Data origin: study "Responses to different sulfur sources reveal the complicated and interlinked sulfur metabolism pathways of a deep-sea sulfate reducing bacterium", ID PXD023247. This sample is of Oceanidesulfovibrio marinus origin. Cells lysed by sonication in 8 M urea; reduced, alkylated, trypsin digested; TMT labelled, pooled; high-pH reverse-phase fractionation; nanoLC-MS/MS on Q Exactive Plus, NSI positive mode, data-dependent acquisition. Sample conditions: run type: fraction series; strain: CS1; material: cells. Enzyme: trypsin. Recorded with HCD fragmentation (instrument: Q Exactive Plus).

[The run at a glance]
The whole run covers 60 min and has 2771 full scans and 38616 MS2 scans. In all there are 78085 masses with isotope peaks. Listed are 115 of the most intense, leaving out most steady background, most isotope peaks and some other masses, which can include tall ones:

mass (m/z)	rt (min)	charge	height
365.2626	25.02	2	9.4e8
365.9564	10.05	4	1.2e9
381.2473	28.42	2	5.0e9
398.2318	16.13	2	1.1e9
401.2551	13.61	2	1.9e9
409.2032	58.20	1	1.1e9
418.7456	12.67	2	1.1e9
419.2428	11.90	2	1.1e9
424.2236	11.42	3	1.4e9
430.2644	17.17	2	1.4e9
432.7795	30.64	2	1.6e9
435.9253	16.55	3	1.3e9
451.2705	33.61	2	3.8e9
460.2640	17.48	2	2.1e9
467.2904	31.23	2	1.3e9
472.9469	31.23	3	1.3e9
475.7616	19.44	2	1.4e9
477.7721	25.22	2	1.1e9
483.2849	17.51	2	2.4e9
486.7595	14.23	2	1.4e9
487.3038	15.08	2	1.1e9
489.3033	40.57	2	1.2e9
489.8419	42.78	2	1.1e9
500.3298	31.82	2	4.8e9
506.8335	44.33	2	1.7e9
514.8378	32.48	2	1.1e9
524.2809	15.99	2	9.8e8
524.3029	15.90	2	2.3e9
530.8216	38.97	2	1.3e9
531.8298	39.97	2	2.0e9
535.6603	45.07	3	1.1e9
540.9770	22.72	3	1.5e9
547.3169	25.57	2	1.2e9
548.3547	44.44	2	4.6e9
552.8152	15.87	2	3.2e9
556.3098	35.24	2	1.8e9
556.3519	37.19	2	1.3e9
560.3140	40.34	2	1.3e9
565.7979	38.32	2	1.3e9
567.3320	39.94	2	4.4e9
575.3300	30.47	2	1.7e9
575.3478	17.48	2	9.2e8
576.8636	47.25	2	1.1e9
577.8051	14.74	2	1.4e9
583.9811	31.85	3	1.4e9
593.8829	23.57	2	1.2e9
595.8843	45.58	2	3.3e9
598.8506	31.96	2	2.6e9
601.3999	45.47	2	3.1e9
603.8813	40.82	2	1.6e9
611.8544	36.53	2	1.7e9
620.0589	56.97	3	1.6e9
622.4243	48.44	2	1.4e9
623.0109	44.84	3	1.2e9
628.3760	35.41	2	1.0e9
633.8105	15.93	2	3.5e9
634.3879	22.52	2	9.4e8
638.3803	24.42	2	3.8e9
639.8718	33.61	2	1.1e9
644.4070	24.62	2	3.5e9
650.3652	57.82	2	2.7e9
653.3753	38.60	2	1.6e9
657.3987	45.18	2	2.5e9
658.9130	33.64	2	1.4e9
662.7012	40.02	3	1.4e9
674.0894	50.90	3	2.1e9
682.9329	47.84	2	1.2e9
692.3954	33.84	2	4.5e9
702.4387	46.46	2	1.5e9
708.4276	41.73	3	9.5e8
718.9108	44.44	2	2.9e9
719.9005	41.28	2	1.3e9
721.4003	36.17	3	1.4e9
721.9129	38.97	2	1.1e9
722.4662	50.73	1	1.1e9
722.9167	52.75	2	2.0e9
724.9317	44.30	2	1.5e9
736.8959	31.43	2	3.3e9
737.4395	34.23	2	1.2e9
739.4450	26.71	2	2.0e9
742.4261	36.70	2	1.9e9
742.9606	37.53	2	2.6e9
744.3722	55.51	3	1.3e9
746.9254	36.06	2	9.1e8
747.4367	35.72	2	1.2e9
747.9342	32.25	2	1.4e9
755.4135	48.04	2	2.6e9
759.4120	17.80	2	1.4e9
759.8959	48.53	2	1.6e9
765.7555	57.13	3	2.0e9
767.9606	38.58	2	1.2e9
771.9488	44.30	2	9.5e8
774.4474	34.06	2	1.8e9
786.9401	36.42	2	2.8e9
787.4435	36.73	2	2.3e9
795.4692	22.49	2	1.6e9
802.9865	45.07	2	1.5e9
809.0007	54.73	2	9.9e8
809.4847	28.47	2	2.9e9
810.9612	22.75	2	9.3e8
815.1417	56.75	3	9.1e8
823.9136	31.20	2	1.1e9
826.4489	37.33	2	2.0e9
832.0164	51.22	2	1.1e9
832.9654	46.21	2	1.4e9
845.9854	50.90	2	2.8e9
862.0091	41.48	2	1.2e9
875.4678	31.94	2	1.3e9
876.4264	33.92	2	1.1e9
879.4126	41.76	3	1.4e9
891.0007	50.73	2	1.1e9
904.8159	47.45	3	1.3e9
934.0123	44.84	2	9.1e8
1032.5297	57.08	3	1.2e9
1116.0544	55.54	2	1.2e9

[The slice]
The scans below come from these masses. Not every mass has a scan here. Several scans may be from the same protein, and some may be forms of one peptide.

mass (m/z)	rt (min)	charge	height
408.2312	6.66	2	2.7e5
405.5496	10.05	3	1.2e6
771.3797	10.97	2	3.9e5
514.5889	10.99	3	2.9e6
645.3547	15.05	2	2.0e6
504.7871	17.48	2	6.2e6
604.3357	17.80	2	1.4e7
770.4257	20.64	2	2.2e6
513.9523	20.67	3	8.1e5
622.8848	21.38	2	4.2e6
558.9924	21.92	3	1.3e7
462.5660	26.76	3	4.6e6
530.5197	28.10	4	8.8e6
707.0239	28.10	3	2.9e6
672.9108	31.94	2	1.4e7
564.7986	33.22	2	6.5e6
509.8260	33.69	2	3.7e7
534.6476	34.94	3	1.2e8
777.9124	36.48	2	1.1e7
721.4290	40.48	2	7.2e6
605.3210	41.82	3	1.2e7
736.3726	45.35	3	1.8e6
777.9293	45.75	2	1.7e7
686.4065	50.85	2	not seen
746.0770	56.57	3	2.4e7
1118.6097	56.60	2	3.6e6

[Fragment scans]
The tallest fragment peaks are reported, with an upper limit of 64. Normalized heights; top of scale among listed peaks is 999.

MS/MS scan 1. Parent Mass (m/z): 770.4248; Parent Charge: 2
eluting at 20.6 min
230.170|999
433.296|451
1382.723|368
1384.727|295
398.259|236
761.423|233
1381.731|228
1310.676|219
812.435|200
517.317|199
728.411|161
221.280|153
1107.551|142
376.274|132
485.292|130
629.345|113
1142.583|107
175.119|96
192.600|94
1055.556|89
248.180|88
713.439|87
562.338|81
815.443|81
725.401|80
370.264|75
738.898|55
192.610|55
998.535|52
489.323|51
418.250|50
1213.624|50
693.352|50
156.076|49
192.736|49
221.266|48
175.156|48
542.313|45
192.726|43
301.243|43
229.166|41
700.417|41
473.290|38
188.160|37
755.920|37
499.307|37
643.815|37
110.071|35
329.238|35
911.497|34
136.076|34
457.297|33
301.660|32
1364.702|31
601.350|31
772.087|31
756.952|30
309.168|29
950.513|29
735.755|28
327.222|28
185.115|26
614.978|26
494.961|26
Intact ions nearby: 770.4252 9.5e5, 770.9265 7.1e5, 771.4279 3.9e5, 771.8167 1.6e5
Labelled peaks:
ion	m/z
y1 +K(+229.16)	376.274
y2 +G	433.296
y3 +E	562.338
y4 +Y	725.401
y5 +S	812.435
y6 +V	911.497
y7 +S	998.535
y8 +G	1055.556
y9 +S	1142.583
y10 +A	1213.624
b1 +(+229.16)-P	327.222
b2 +A	398.259
b3 +S	485.292
b4 +G	542.313
b5 +S	629.345
b6 +V	728.411
b7 +S	815.443
b9 +YE	1107.551
a2	370.264
a3	457.297
a5	601.350
a6	700.417
precursor-H2O^2	761.423
imm Y	136.076
tag ion	230.170
Call: (+229.16)-PASGSVSYEGK(+229.16) (confidence 0.99)
From: ABC transporter ATP-binding protein (livF, A0A6P1ZLG7)

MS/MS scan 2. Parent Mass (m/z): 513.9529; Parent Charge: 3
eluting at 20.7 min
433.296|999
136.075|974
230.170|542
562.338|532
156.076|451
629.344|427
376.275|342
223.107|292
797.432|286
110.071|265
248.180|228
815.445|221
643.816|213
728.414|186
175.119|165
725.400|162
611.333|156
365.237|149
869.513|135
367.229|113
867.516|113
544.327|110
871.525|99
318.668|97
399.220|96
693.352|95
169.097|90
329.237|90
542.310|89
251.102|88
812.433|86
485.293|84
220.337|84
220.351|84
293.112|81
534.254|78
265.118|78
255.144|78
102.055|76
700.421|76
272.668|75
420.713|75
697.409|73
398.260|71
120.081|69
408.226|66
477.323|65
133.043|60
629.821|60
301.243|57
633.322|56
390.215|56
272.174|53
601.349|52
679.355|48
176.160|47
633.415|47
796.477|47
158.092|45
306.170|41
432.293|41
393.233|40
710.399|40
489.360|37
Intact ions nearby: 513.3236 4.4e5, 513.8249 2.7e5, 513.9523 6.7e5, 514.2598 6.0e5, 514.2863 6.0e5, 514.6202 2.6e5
Same neutral mass as scan 1, in a different charge state and at about the same time. The peaks in common include that scan's b5, b6, b7, y1, y2, y3, y4 and y5.
Labelled peaks:
ion	m/z
y1 +K(+229.16)	376.275
y2 +G	433.296
y3 +E	562.338
y4 +Y	725.400
y5 +S	812.433
b2 +(+229.16)-PA	398.260
b3 +S	485.293
b4 +G	542.310
b5 +S	629.344
b6 +V	728.414
b7 +S	815.445
y3-H2O	544.327
y3-H2O^2	272.668
b5-H2O	611.333
b6-H2O	710.399
b7-H2O	797.432
a5	601.349
a6	700.421
SY-CO internal	223.107
SY internal	251.102
YE-CO internal	265.118
YE internal	293.112
imm E	102.055
imm Y	136.075
tag ion	230.170
Call: (+229.16)-PASGSVSYEGK(+229.16) (confidence 0.99)
From: ABC transporter ATP-binding protein (livF, A0A6P1ZLG7)

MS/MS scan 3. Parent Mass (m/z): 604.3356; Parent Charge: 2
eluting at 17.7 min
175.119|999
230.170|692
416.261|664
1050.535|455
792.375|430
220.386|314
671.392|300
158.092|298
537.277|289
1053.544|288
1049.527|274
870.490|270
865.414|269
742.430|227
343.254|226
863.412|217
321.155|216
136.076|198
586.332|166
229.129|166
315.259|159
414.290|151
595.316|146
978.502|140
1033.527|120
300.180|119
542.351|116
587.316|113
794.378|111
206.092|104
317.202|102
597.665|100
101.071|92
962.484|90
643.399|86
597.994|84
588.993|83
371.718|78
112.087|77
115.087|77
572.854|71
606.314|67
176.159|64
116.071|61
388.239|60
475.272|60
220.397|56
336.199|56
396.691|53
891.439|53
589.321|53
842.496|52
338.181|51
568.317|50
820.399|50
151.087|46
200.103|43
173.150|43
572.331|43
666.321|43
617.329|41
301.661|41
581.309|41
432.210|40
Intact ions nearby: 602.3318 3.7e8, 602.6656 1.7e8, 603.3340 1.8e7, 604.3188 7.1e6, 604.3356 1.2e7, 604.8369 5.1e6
Labelled peaks:
ion	m/z
y1 +R	175.119
y2 +Y	338.181
y4 +AQ	537.277
y5 +E	666.321
y6 +Q	794.378
y7 +A	865.414
b1 +(+229.16)-L	343.254
b2 +A	414.290
b3 +Q	542.351
b4 +E	671.392
b5 +A	742.430
b6 +Q	870.490
y1-NH3	158.092
y2-NH3	321.155
a1	315.259
a4	643.399
a6	842.496
imm Q	101.071
imm R-NH3	112.087
imm Y	136.076
tag ion	230.170
Call: (+229.16)-LAQEAQYR (confidence 0.99)
From: SGNH/GDSL hydrolase family protein (DQK91_13240, A0A6P1ZFD4)

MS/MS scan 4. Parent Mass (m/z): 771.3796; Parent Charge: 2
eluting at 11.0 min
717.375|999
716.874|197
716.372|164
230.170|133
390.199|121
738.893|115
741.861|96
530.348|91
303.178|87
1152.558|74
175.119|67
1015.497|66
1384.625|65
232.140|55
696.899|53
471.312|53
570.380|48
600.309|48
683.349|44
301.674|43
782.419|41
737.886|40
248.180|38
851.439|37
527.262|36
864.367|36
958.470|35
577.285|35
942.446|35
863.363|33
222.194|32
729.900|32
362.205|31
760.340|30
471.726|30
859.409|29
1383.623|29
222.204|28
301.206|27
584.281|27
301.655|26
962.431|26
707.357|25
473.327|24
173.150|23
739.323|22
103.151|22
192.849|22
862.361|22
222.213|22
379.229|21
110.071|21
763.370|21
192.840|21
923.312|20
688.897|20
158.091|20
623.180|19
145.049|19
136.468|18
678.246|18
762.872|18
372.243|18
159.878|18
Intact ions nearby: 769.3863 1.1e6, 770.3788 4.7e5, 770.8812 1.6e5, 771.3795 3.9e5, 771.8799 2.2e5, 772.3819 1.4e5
Labelled peaks:
ion	m/z
y1 +R	175.119
y2 +G	232.140
y3 +A	303.178
y6 +PAE	600.309
y7 +C(+57.02)	760.340
y8 +V	859.409
y9 +V	958.470
y10 +G	1015.497
y11 +H	1152.558
b1 +(+229.16)-C(+57.02)	390.199
b2 +H	527.262
b3 +G	584.281
b4 +V	683.349
b5 +V	782.419
b6 +C(+57.02)	942.446
b6^2	471.726
y1-NH3	158.091
a1	362.205
precursor-NH3^2	762.872
imm H	110.071
tag ion	230.170
precursor-NH3^2+i	763.370
Call: (+229.16)-C(+57.02)HGVVC(+57.02)PAEAGR (confidence 0.99)
From: histidine kinase (E8L03_17180, A0ABX6NIT4)

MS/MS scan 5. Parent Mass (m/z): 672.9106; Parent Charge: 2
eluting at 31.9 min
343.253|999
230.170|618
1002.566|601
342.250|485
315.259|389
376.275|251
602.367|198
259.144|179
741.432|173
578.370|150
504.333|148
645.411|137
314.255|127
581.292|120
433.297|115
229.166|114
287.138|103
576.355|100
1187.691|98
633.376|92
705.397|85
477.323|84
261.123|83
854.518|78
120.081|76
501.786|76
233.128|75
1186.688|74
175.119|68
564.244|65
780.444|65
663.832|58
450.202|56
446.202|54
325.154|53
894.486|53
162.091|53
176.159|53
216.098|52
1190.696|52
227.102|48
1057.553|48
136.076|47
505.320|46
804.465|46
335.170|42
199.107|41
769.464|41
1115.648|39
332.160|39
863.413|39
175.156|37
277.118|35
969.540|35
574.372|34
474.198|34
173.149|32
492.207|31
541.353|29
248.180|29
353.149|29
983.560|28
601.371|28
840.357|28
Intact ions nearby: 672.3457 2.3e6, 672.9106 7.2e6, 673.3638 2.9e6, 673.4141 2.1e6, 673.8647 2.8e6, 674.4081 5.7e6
Labelled peaks:
ion	m/z
y1 +K(+229.16)	376.275
y2 +E	505.320
y3 +A	576.355
y4 +E	705.397
y5 +V	804.465
y7 +PT	1002.566
y7^2	501.786
b1 +(+229.16)-L	343.253
b3 +PT	541.353
b5 +VE	769.464
b7 +AE	969.540
a1	315.259
tag ion	230.170
Call: (+229.16)-LPTVEAEK(+229.16) (confidence 0.99)
From: histidine kinase (E8L03_17180, A0ABX6NIT4)

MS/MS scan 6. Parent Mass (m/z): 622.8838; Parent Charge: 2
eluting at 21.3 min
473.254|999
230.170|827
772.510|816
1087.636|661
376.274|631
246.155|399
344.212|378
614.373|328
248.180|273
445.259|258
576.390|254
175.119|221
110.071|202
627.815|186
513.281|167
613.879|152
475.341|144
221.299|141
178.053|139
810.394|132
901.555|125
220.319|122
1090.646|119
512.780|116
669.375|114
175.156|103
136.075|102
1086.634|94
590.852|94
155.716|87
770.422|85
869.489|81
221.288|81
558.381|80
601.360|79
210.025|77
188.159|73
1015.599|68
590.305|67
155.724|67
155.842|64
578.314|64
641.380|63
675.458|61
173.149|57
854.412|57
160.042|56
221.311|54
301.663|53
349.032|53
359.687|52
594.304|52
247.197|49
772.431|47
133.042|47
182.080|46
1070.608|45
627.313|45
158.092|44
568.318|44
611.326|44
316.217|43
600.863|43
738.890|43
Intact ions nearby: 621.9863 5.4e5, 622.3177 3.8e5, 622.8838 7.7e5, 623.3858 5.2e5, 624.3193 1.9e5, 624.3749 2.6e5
Labelled peaks:
ion	m/z
y1 +K(+229.16)	376.274
y2 +V	475.341
y3 +T	576.390
y4 +V	675.458
y5 +P	772.510
y6 +E	901.555
b1 +(+229.16)-N	344.212
b2 +E	473.254
b4 +PV	669.375
b5 +T	770.422
b6 +V	869.489
y3-H2O	558.381
a1	316.217
a2	445.259
a4	641.380
precursor-H2O^2	613.879
precursor-NH3^2	614.373
tag ion	230.170
Call: (+229.16)-NEPVTVK(+229.16) (confidence 0.99)
From: Uncharacterized protein (DQK91_12560, A0A6P1ZED4)

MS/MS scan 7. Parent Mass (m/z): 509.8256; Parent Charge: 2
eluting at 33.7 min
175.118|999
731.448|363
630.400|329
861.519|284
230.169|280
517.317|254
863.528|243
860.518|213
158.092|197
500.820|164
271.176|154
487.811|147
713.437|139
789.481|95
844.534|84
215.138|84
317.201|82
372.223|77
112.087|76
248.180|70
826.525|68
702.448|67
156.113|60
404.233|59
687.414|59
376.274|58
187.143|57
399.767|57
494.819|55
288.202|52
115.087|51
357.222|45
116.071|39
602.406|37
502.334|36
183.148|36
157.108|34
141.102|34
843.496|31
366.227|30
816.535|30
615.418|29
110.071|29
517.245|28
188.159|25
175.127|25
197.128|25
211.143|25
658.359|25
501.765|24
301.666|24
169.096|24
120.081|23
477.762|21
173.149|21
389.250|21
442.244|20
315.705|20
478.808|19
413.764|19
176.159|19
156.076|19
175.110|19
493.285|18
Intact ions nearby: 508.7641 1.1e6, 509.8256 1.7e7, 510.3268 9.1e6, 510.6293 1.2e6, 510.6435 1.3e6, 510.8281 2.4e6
Labelled peaks:
ion	m/z
y1 +R	175.118
y2 +L	288.202
y3 +T	389.250
y4 +L	502.334
y5 +L	615.418
y6 +S	702.448
b1 +(+229.16)-S	317.201
b2 +S	404.233
b3 +L	517.317
b4 +L	630.400
b5 +T	731.448
b6 +L	844.534
y1-H2O	157.108
y1-NH3	158.092
y2-NH3	271.176
y3-NH3	372.223
b5-H2O	713.437
b6-H2O	826.525
a4	602.406
a6	816.535
precursor-H2O^2	500.820
LT-CO internal	187.143
LT-H2O internal	197.128
LT internal	215.138
imm R-NH3	112.087
tag ion	230.169
Call: (+229.16)-SSLLTLR (confidence 0.99)
From: ABC transporter ATP-binding protein (livF, A0A6P1ZLG7)

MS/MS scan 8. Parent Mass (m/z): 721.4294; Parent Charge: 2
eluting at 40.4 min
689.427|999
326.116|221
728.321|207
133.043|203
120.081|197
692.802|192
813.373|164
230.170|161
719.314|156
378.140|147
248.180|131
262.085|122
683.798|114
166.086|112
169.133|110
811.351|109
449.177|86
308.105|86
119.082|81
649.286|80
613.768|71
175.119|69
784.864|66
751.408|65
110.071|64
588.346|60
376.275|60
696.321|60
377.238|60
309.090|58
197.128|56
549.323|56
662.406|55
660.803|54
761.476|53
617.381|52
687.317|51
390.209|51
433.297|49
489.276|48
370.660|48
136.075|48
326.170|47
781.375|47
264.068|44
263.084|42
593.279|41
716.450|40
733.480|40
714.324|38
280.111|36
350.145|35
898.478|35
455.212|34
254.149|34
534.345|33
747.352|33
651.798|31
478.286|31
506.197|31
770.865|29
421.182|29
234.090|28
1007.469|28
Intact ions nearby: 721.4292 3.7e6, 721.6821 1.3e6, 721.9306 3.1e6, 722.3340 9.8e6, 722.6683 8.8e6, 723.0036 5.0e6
Labelled peaks:
ion	m/z
y1 +K(+229.16)	376.275
y2 +G	433.297
y3 +T	534.345
b1 +(+229.16)-F	377.238
b2 +T	478.286
b3 +A	549.323
b4 +L	662.406
b5 +V	761.476
y4-CH4SO	617.381
y5-CH4SO	716.450
a5	733.480
precursor-CH4SO^2	689.427
imm F	120.081
tag ion	230.170
Call: (+229.16)-FTALVM(+15.99)TGK(+229.16) (confidence 0.90)
From: Deoxyhypusine synthase (DQK91_21460, A0A6P1ZAN3)

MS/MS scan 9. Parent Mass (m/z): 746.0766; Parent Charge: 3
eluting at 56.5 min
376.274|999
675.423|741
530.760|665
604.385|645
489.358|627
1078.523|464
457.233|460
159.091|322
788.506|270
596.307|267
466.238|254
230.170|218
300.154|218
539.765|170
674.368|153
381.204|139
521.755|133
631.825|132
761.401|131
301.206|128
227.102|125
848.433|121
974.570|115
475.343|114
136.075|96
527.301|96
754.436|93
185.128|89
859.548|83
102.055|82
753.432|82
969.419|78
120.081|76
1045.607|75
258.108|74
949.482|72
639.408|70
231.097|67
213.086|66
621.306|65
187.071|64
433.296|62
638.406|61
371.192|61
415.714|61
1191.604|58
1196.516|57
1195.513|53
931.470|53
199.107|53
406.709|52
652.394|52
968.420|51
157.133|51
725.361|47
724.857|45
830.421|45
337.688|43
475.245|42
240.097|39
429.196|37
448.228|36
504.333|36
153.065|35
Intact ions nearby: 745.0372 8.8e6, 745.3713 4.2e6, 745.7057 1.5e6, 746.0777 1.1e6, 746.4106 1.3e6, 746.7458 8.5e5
Labelled peaks:
ion	m/z
y1 +K(+229.16)	376.274
y2 +I	489.358
y3 +D	604.385
y4 +A	675.423
y5 +L	788.506
y6 +A	859.548
y7 +D	974.570
y8 +A	1045.607
b1 +(+229.16)-A	301.206
b3 +PE	527.301
b4 +F	674.368
b5 +S	761.401
b6 +S	848.433
b7 +T	949.482
b8 +E	1078.523
b9 +I	1191.604
b6-H2O	830.421
b7-H2O	931.470
IA-CO internal	157.133
IA internal	185.128
AD internal	187.071
PE-CO internal	199.107
TE-H2O internal	213.086
PE internal	227.102
TE internal	231.097
ADA internal	258.108
IAD internal	300.154
IADA internal	371.192
EIAD internal	429.196
imm E	102.055
imm F	120.081
tag ion	230.170
Call: (+229.16)-APEFSSTEIADALADIK(+229.16) (confidence 0.99)
From: RelA/SpoT domain-containing protein (E8L03_09400, A0ABX6NEV4)

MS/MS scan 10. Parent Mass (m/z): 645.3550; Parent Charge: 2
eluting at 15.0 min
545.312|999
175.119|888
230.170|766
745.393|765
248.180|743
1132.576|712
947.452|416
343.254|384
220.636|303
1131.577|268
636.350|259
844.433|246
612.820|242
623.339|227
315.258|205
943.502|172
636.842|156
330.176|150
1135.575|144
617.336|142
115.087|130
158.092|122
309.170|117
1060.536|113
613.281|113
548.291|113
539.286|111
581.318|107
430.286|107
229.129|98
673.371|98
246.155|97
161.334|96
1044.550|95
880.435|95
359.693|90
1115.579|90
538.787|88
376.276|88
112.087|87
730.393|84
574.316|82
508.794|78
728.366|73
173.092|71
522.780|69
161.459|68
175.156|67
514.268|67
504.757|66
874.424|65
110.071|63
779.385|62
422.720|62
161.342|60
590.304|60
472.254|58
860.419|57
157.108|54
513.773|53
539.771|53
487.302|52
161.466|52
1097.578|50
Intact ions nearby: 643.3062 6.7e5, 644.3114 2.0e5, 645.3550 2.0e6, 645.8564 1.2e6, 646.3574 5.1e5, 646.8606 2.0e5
Labelled peaks:
ion	m/z
y1 +R	175.119
y2 +A	246.155
y6	617.336
y6^2	309.170
y7 +Q	745.393
y8 +D	860.419
y9 +S	947.452
b1 +(+229.16)-L	343.254
b2 +S	430.286
b3 +D	545.312
b4 +Q	673.371
b5 +G	730.393
b6 +N	844.433
b7 +V	943.502
b8 +T	1044.550
b9 +A	1115.579
y1-H2O	157.108
y1-NH3	158.092
y2-NH3	229.129
y3-NH3	330.176
y7-NH3	728.366
b9-H2O	1097.578
a1	315.258
precursor-H2O^2	636.350
precursor-NH3^2	636.842
TA internal	173.092
imm R-NH3	112.087
tag ion	230.170
Call: (+229.16)-LSDQGNVTAR (confidence 0.99)
From: Copper resistance protein B (E8L03_02420, A0ABX6NBX4)

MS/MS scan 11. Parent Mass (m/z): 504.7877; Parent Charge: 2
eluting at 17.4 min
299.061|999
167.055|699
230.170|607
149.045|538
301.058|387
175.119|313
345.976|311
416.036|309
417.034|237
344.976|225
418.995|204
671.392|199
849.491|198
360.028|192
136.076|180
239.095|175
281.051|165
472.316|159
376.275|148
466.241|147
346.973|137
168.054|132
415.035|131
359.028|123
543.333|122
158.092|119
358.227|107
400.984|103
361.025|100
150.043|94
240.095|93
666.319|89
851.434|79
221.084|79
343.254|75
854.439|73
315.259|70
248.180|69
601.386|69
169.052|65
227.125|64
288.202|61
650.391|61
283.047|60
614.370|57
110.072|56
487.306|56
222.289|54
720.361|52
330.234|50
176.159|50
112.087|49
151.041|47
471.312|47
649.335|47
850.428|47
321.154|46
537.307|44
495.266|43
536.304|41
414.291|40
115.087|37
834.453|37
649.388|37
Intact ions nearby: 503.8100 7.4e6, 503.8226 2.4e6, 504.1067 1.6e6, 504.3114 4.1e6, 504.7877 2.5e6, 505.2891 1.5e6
Labelled peaks:
ion	m/z
y1 +R	175.119
y4 +AGY	466.241
y6 +AE	666.319
b1 +(+229.16)-I	343.254
b2 +A	414.291
b3 +E	543.333
b4 +A	614.370
b5 +G	671.392
b6 +Y	834.453
y1-NH3	158.092
y2-NH3	321.154
a1	315.259
imm R-NH3	112.087
imm Y	136.076
tag ion	230.170
Call: (+229.16)-IAEAGYR (confidence 0.98)
From: Glycosyltransferase, GT2 family (E8L03_04725, A0ABX6NCG6)

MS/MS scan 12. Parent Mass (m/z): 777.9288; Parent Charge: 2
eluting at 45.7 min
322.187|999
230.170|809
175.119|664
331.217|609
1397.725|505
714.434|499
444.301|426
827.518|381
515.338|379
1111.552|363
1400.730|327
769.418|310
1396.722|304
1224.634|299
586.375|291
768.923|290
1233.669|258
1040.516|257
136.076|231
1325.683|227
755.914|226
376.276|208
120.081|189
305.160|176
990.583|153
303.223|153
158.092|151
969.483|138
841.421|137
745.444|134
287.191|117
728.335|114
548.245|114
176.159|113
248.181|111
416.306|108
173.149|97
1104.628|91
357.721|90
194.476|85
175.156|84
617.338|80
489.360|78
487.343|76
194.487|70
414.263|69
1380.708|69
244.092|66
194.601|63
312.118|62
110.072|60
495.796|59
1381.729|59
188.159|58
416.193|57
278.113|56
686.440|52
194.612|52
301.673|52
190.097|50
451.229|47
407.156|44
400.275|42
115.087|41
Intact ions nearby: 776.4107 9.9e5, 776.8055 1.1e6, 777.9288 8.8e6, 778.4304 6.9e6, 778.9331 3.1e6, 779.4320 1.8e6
Labelled peaks:
ion	m/z
y1 +R	175.119
y2 +F	322.187
y3 +E	451.229
y5 +YN	728.335
y6 +L	841.421
y7 +Q	969.483
y8 +A	1040.516
y9 +A	1111.552
y10 +L	1224.634
b1 +(+229.16)-T	331.217
b2 +L	444.301
b3 +A	515.338
b4 +A	586.375
b5 +Q	714.434
b6 +L	827.518
b7 +Y	990.583
b8 +N	1104.628
b9 +E	1233.669
y1-NH3	158.092
y2-NH3	305.160
y4-NH3	548.245
a1	303.223
a2	416.306
a3	487.343
a5	686.440
precursor-H2O^2	768.923
precursor-NH3^2	769.418
NE internal	244.092
YN internal	278.113
YNE internal	407.156
imm F	120.081
imm Y	136.076
tag ion	230.170
Call: (+229.16)-TLAAQLYNEFR (confidence 0.99)
From: UvrABC system protein B (uvrB, A0A6P1ZIX3)

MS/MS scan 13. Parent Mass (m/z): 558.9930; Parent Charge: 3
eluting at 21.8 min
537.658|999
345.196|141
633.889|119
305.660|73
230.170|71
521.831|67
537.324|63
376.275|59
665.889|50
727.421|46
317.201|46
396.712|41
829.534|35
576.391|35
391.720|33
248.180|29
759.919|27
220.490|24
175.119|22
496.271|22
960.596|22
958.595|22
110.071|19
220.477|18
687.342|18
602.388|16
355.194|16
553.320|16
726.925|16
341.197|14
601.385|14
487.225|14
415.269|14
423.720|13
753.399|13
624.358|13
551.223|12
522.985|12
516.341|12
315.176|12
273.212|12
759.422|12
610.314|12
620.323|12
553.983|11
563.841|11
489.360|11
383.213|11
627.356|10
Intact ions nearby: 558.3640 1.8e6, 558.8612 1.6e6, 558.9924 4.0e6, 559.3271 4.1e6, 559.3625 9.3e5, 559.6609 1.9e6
Labelled peaks:
ion	m/z
y1 +K(+229.16)	376.275
y2 +I	489.360
y3 +S	576.391
y6 +PGV	829.534
y6^2	415.269
y10^2	665.889
b1 +(+229.16)-D	345.196
b5^2	423.720
y10-CH4SO^2	633.889
a1	317.201
precursor-CH4SO^3	537.658
precursor-NH3^3	553.320
tag ion	230.170
Call: (+229.16)-DPTM(+15.99)RPGVSIK(+229.16) (confidence 0.99)
From: Uncharacterized protein (E8L03_00545, A0ABX6ND53)

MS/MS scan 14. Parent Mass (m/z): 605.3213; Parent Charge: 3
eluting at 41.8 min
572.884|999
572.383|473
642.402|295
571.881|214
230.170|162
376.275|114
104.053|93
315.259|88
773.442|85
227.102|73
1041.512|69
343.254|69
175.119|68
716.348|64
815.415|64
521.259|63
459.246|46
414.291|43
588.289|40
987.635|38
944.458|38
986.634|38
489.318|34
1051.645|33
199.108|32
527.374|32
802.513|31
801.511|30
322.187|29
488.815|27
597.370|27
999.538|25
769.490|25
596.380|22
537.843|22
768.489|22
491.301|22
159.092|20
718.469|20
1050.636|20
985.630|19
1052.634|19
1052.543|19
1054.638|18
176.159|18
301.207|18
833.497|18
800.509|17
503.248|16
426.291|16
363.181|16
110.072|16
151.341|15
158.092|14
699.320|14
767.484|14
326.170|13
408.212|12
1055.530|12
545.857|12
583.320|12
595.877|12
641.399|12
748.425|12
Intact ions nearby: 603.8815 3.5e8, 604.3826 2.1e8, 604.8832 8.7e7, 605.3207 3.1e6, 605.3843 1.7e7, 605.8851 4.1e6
Labelled peaks:
ion	m/z
y1 +R	175.119
y2 +F	322.187
y3 +H	459.246
y4 +E	588.289
y5 +Q	716.348
y6 +V	815.415
y6^2	408.212
y7 +E	944.458
y8 +P	1041.512
y8^2	521.259
b1 +(+229.16)-A	301.207
b2 +L	414.291
b3 +L	527.374
b4 +D	642.402
b5 +M	773.442
b7 +PE	999.538
y1-NH3	158.092
y5-NH3	699.320
PEV internal	326.170
imm M	104.053
imm H	110.072
tag ion	230.170
Call: (+229.16)-ALLDMPEVQEHFR (confidence 0.99)
From: Deoxyhypusine synthase (DQK91_21460, A0A6P1ZAN3)

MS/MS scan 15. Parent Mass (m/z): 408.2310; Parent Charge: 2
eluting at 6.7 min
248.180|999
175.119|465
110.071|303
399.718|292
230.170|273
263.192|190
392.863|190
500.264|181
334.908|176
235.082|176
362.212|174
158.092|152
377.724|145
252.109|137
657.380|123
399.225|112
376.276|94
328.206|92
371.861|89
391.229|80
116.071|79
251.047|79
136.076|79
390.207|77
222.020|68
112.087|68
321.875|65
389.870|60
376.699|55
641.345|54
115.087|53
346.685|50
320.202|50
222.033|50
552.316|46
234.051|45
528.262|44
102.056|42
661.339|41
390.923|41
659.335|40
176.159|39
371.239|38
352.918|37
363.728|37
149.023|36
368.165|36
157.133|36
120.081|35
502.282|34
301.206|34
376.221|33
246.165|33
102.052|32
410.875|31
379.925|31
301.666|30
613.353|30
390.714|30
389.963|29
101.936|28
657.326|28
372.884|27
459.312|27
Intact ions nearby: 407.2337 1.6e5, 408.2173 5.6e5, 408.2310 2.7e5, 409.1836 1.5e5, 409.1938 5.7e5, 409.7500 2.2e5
Labelled peaks: -
Call: none found

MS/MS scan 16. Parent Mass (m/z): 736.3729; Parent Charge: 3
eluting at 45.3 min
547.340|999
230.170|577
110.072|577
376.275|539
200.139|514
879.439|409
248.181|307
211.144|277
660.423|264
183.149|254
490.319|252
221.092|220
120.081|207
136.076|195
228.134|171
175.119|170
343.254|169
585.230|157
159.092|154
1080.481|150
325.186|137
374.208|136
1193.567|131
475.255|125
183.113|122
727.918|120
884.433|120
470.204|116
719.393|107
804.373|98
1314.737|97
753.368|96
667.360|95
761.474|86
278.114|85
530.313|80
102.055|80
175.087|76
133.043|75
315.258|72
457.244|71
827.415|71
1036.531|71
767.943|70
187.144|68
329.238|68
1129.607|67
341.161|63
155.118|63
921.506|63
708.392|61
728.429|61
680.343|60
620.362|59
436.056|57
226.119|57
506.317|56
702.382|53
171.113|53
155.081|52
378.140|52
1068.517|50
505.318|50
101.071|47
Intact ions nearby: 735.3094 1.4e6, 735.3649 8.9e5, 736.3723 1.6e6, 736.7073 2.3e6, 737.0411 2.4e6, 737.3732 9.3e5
Labelled peaks:
ion	m/z
y1 +K(+229.16)	376.275
y2 +N	490.319
y3 +G	547.340
y4 +L	660.423
y5 +T	761.474
y6 +C(+57.02)	921.506
y7 +D	1036.531
y11^2	753.368
b2 +NL	228.134
b3 +P	325.186
b6 +IYT	702.382
y3-NH3	530.313
a2	200.139
PGW internal	341.161
PIY internal	374.208
PGWE internal	470.204
PIYT internal	475.255
PGWED internal	585.230
imm E	102.055
imm C(cam)	133.043
imm Y	136.076
imm W	159.092
tag ion	230.170
Call: NLPIYTPGWEDC(+57.02)TLGNK(+229.16) (confidence 0.99)
From: Deoxyhypusine synthase (DQK91_21460, A0A6P1ZAN3)

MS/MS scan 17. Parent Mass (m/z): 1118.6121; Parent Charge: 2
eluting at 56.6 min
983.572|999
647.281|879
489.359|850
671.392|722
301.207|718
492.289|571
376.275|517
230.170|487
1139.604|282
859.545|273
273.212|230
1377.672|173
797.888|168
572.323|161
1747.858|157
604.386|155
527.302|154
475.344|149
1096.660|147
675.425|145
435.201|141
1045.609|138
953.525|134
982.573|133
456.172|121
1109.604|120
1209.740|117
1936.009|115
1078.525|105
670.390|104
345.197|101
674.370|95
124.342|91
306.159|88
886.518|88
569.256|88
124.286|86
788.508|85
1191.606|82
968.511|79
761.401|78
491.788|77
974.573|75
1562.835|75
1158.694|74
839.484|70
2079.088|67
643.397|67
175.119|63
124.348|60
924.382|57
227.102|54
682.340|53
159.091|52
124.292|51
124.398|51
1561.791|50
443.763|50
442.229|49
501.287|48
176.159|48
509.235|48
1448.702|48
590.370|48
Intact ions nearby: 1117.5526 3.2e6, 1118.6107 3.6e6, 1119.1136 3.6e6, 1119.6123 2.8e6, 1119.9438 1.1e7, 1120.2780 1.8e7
The same neutral mass as scan 9, at another charge and at about the same time. The peaks in common include scan 9's y1, y2, y3, y4, y5, y6, y7 and y8.
Labelled peaks:
ion	m/z
y1 +K(+229.16)	376.275
y2 +I	489.359
y3 +D	604.386
y4 +A	675.425
y5 +L	788.508
y6 +A	859.545
y7 +D	974.573
y8 +A	1045.609
y9 +I	1158.694
y13	1562.835
y16 +PEF	1936.009
y16^2	968.511
b1 +(+229.16)-A	301.207
b3 +PE	527.302
b4 +F	674.370
b5 +S	761.401
b8 +STE	1078.525
b9 +I	1191.606
b11 +AD	1377.672
b12 +A	1448.702
b13 +L	1561.791
b15 +AD	1747.858
a1	273.212
precursor-H2O^2	1109.604
PE internal	227.102
tag ion	230.170
Call: (+229.16)-APEFSSTEIADALADIK(+229.16) (confidence 0.99)
From: RelA/SpoT domain-containing protein (E8L03_09400, A0ABX6NEV4)

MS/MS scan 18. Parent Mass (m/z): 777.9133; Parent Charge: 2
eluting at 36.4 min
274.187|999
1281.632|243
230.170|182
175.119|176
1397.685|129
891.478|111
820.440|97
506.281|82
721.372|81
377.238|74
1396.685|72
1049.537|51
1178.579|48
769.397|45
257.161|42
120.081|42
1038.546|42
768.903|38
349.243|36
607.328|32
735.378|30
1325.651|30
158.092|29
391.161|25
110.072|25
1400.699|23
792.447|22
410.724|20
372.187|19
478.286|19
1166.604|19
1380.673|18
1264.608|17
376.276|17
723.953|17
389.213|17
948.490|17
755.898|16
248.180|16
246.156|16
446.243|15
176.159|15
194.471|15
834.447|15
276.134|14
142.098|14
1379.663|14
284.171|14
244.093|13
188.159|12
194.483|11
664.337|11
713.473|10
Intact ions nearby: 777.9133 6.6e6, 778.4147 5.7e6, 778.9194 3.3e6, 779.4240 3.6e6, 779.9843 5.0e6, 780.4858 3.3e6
Labelled peaks:
ion	m/z
y1 +R	175.119
y2 +V	274.187
y3 +D	389.213
y5 +FQ	664.337
y6 +A	735.378
y7 +V	834.447
y8 +N	948.490
y9 +T	1049.537
y10 +E	1178.579
b1 +(+229.16)-F	377.238
b2 +E	506.281
b3 +T	607.328
b4 +N	721.372
b5 +V	820.440
b6 +A	891.478
b7 +F	1038.546
b8 +Q	1166.604
b9 +D	1281.632
y1-NH3	158.092
y2-NH3	257.161
y3-NH3	372.187
b9-NH3	1264.608
a1	349.243
a2	478.286
a5	792.447
precursor-H2O^2	768.903
precursor-NH3^2	769.397
QD internal	244.093
FQ internal	276.134
FQD internal	391.161
VAFQ internal	446.243
imm F	120.081
tag ion	230.170
Call: (+229.16)-FETNVAFQDVR (confidence 0.99)
From: Copper resistance protein B (E8L03_02420, A0ABX6NBX4)

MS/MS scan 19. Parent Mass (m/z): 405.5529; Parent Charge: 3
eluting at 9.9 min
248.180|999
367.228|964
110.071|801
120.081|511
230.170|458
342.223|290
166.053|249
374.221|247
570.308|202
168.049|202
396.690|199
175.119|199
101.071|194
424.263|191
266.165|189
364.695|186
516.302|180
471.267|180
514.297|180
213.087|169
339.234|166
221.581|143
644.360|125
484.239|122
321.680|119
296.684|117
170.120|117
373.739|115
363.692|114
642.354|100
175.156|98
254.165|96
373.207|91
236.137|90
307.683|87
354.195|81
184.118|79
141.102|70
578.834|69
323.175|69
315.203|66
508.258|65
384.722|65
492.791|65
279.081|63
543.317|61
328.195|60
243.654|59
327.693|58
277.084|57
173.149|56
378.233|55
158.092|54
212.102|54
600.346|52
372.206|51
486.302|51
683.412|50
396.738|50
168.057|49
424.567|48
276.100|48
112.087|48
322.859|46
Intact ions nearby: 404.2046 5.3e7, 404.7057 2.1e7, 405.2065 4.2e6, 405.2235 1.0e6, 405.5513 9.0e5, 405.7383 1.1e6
Labelled peaks: -
Call: unassigned

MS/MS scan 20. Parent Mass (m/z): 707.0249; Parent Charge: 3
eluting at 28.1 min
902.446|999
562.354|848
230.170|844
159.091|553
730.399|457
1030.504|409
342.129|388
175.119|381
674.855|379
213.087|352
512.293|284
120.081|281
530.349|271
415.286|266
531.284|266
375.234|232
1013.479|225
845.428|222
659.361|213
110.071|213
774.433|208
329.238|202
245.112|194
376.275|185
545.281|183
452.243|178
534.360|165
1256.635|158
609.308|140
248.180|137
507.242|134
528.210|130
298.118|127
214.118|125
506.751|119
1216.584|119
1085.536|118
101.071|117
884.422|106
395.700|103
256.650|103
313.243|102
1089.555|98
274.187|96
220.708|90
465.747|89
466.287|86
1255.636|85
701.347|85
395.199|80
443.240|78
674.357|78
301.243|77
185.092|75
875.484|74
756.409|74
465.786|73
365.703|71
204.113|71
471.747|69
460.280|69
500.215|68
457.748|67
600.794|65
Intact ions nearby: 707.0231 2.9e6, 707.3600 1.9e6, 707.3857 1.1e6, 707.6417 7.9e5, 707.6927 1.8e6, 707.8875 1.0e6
Labelled peaks:
ion	m/z
y1 +R	175.119
y2 +V	274.187
y3 +T	375.234
y4 +H	512.293
y4^2	256.650
y5 +F	659.361
y6 +A	730.399
y6^2	365.703
y7 +D	845.428
y8 +G	902.446
y9 +Q	1030.504
y10 +W	1216.584
b3 +FGK(+229.16)	562.354
b5 +PD	774.433
b6^2 +E	452.243
b7 +W	1089.555
b7^2	545.281
b8^2 +Q	609.308
y9-NH3	1013.479
y9-H2O^2	506.751
y9-NH3^2	507.242
b6-H2O^2	443.240
b8-NH3^2	600.794
b9-H2O	1256.635
a3	534.360
precursor-NH3^3	701.347
PD-CO internal	185.092
PD internal	213.087
PDE internal	342.129
GK(+229.16) internal	415.286
PDEW internal	528.210
imm Q	101.071
imm H	110.071
imm F	120.081
imm W	159.091
tag ion	230.170
Call: FGK(+229.16)PDEWQGDAFHTVR (confidence 0.99)
From: Uncharacterized protein (E8L03_00545, A0ABX6ND53)

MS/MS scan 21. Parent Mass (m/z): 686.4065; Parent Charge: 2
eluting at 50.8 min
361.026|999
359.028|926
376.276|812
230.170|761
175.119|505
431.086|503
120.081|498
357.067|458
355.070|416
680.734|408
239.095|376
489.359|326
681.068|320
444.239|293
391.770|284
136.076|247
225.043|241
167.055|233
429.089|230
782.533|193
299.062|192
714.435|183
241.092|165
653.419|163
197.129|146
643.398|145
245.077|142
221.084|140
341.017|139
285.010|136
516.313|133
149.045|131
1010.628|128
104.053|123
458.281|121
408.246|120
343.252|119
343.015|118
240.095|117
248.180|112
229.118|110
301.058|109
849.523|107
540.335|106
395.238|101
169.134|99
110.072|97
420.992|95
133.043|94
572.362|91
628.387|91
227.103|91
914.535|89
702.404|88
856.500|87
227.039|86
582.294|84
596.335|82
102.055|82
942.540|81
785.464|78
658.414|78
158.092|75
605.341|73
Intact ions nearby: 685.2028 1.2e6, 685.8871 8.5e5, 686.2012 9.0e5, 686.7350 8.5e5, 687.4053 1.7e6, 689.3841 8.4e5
Labelled peaks:
ion	m/z
y1 +R	175.119
y4 +ELV	516.313
y8	914.535
b1 +(+229.16)-L	343.252
b2 +D	458.281
b4 +IG	628.387
b6 +ID	856.500
y1-NH3	158.092
imm E	102.055
tag ion	230.170
Call: (+229.16)-LDIGIDELVR (confidence 0.75)
From: ABC transporter substrate-binding protein (E8L03_19960, A0ABX6NLX7), if the peptide is right

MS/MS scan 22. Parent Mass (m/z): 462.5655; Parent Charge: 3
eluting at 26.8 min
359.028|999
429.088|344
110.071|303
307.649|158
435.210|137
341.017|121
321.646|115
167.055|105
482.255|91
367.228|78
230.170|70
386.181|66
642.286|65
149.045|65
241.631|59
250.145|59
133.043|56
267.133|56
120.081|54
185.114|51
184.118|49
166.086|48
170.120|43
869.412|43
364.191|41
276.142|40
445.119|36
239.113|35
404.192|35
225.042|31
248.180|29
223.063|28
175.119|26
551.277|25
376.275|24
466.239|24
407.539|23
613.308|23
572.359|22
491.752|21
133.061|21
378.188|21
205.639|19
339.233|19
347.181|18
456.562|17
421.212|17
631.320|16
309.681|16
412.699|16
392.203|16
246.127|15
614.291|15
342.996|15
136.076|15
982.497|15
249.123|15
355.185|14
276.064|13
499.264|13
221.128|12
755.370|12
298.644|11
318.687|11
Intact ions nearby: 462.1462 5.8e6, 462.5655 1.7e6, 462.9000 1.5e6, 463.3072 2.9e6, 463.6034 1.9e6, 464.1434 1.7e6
Labelled peaks:
ion	m/z
y1 +F	166.086
y2 +T	267.133
y3 +H	404.192
y5 +NI	631.320
b1 +(+229.16)-H	367.228
b1^2	184.118
b2 +D	482.255
b2^2	241.631
b3 +C(+57.02)	642.286
b3^2	321.646
b4 +I	755.370
b4^2	378.188
b5 +N	869.412
b5^2	435.210
b6 +I	982.497
b6^2	491.752
y2-H2O	249.123
y3-H2O	386.181
y4-H2O	499.264
y5-H2O	613.308
y5-NH3^2	307.649
y6-NH3^2	364.191
b7-H2O^2	551.277
a1	339.233
a3	614.291
precursor-H2O^3	456.562
NIHT internal	466.239
imm H	110.071
imm F	120.081
imm C(cam)	133.043
tag ion	230.170
Call: (+229.16)-HDC(+57.02)INIHTF (confidence 0.99)
From: RelA/SpoT domain-containing protein (E8L03_09400, A0ABX6NEV4)

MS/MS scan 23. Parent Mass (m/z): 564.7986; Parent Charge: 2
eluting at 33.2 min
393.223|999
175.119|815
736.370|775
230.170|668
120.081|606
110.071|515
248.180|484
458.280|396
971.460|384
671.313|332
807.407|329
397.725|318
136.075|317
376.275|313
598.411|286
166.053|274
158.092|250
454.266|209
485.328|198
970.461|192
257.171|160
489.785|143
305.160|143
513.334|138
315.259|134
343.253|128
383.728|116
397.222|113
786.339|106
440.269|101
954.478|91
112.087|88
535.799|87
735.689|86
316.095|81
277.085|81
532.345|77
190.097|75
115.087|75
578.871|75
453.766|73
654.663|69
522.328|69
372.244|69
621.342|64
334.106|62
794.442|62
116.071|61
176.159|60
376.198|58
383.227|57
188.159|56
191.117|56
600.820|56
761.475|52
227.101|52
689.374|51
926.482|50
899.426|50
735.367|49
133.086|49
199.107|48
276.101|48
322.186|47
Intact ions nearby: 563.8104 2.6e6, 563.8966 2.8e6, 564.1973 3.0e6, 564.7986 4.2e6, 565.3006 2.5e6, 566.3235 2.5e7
Labelled peaks:
ion	m/z
y1 +R	175.119
y2 +F	322.186
y3 +A	393.223
y5 +YD	671.313
y6 +D	786.339
b1 +(+229.16)-I	343.253
b2 +D	458.280
b3 +Y	621.342
b4 +D	736.370
b5 +A	807.407
b6 +F	954.478
y1-NH3	158.092
y2-NH3	305.160
y3-NH3	376.198
b2-H2O	440.269
a1	315.259
a6	926.482
imm R-NH3	112.087
imm F	120.081
imm Y	136.075
tag ion	230.170
Call: (+229.16)-IDYDAFR (confidence 0.99)
From: ATP-dependent zinc metalloprotease FtsH (hflB, A0ABX6NJG0)

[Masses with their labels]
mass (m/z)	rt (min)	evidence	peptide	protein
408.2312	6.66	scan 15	unknown	-
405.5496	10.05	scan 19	unknown	-
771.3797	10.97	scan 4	(+229.16)-C(+57.02)HGVVC(+57.02)PAEAGR	histidine kinase (A0ABX6NIT4)
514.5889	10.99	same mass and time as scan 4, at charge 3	(+229.16)-C(+57.02)HGVVC(+57.02)PAEAGR	histidine kinase (A0ABX6NIT4)
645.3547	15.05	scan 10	(+229.16)-LSDQGNVTAR	Copper resistance protein B (A0ABX6NBX4)
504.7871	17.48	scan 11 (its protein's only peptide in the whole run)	(+229.16)-IAEAGYR	Glycosyltransferase, GT2 family (A0ABX6NCG6) (rests on one peptide)
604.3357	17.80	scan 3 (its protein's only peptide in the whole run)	(+229.16)-LAQEAQYR	SGNH/GDSL hydrolase family protein (A0A6P1ZFD4) (rests on one peptide)
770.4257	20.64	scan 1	(+229.16)-PASGSVSYEGK(+229.16)	livF
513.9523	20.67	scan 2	(+229.16)-PASGSVSYEGK(+229.16)	livF
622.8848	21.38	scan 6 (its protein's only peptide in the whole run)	(+229.16)-NEPVTVK(+229.16)	Uncharacterized protein (A0A6P1ZED4) (rests on one peptide)
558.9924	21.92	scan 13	(+229.16)-DPTM(+15.99)RPGVSIK(+229.16)	Uncharacterized protein (A0ABX6ND53)
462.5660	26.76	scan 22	(+229.16)-HDC(+57.02)INIHTF	RelA/SpoT domain-containing protein (A0ABX6NEV4)
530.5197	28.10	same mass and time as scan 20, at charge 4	FGK(+229.16)PDEWQGDAFHTVR	Uncharacterized protein (A0ABX6ND53)
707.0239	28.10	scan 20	FGK(+229.16)PDEWQGDAFHTVR	Uncharacterized protein (A0ABX6ND53)
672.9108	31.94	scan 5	(+229.16)-LPTVEAEK(+229.16)	histidine kinase (A0ABX6NIT4)
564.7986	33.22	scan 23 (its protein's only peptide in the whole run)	(+229.16)-IDYDAFR	hflB (rests on one peptide)
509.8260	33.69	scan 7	(+229.16)-SSLLTLR	livF
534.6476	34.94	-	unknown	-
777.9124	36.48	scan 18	(+229.16)-FETNVAFQDVR	Copper resistance protein B (A0ABX6NBX4)
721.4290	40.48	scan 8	(+229.16)-FTALVM(+15.99)TGK(+229.16)	Deoxyhypusine synthase (A0A6P1ZAN3)
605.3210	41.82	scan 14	(+229.16)-ALLDMPEVQEHFR	Deoxyhypusine synthase (A0A6P1ZAN3)
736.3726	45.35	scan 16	NLPIYTPGWEDC(+57.02)TLGNK(+229.16)	Deoxyhypusine synthase (A0A6P1ZAN3)
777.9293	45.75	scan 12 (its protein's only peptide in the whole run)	(+229.16)-TLAAQLYNEFR	uvrB (rests on one peptide)
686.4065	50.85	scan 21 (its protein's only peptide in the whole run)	(+229.16)-LDIGIDELVR (uncertain)	ABC transporter substrate-binding protein (A0ABX6NLX7), if the peptide is right (rests on one peptide)
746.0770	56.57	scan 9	(+229.16)-APEFSSTEIADALADIK(+229.16)	RelA/SpoT domain-containing protein (A0ABX6NEV4)
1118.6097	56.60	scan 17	(+229.16)-APEFSSTEIADALADIK(+229.16)	RelA/SpoT domain-containing protein (A0ABX6NEV4)

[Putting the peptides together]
- Scans 1, 2 and 7: 2 peptides of ABC transporter ATP-binding protein (livF, A0A6P1ZLG7). These scans cover residues 4-10 and 58-68 of its 246 residues.
- Scans 4 and 5: 2 peptides of histidine kinase (E8L03_17180, A0ABX6NIT4). These scans cover residues 409-420 and 871-878 of its 886 residues.
- Scans 8, 14 and 16: 3 peptides of Deoxyhypusine synthase (DQK91_21460, A0A6P1ZAN3). These scans cover residues 150-162 and 177-202 of its 323 residues.
- Scans 9, 17 and 22: 2 peptides of RelA/SpoT domain-containing protein (E8L03_09400, A0ABX6NEV4). These scans cover residues 117-125 and 307-323 of its 425 residues.
- Scans 10 and 18: 2 peptides of Copper resistance protein B (E8L03_02420, A0ABX6NBX4). These scans cover residues 198-207 and 226-236 of its 301 residues.
- Scans 13 and 20: 2 peptides of Uncharacterized protein (E8L03_00545, A0ABX6ND53). These scans cover residues 128-143 and 165-175 of its 218 residues.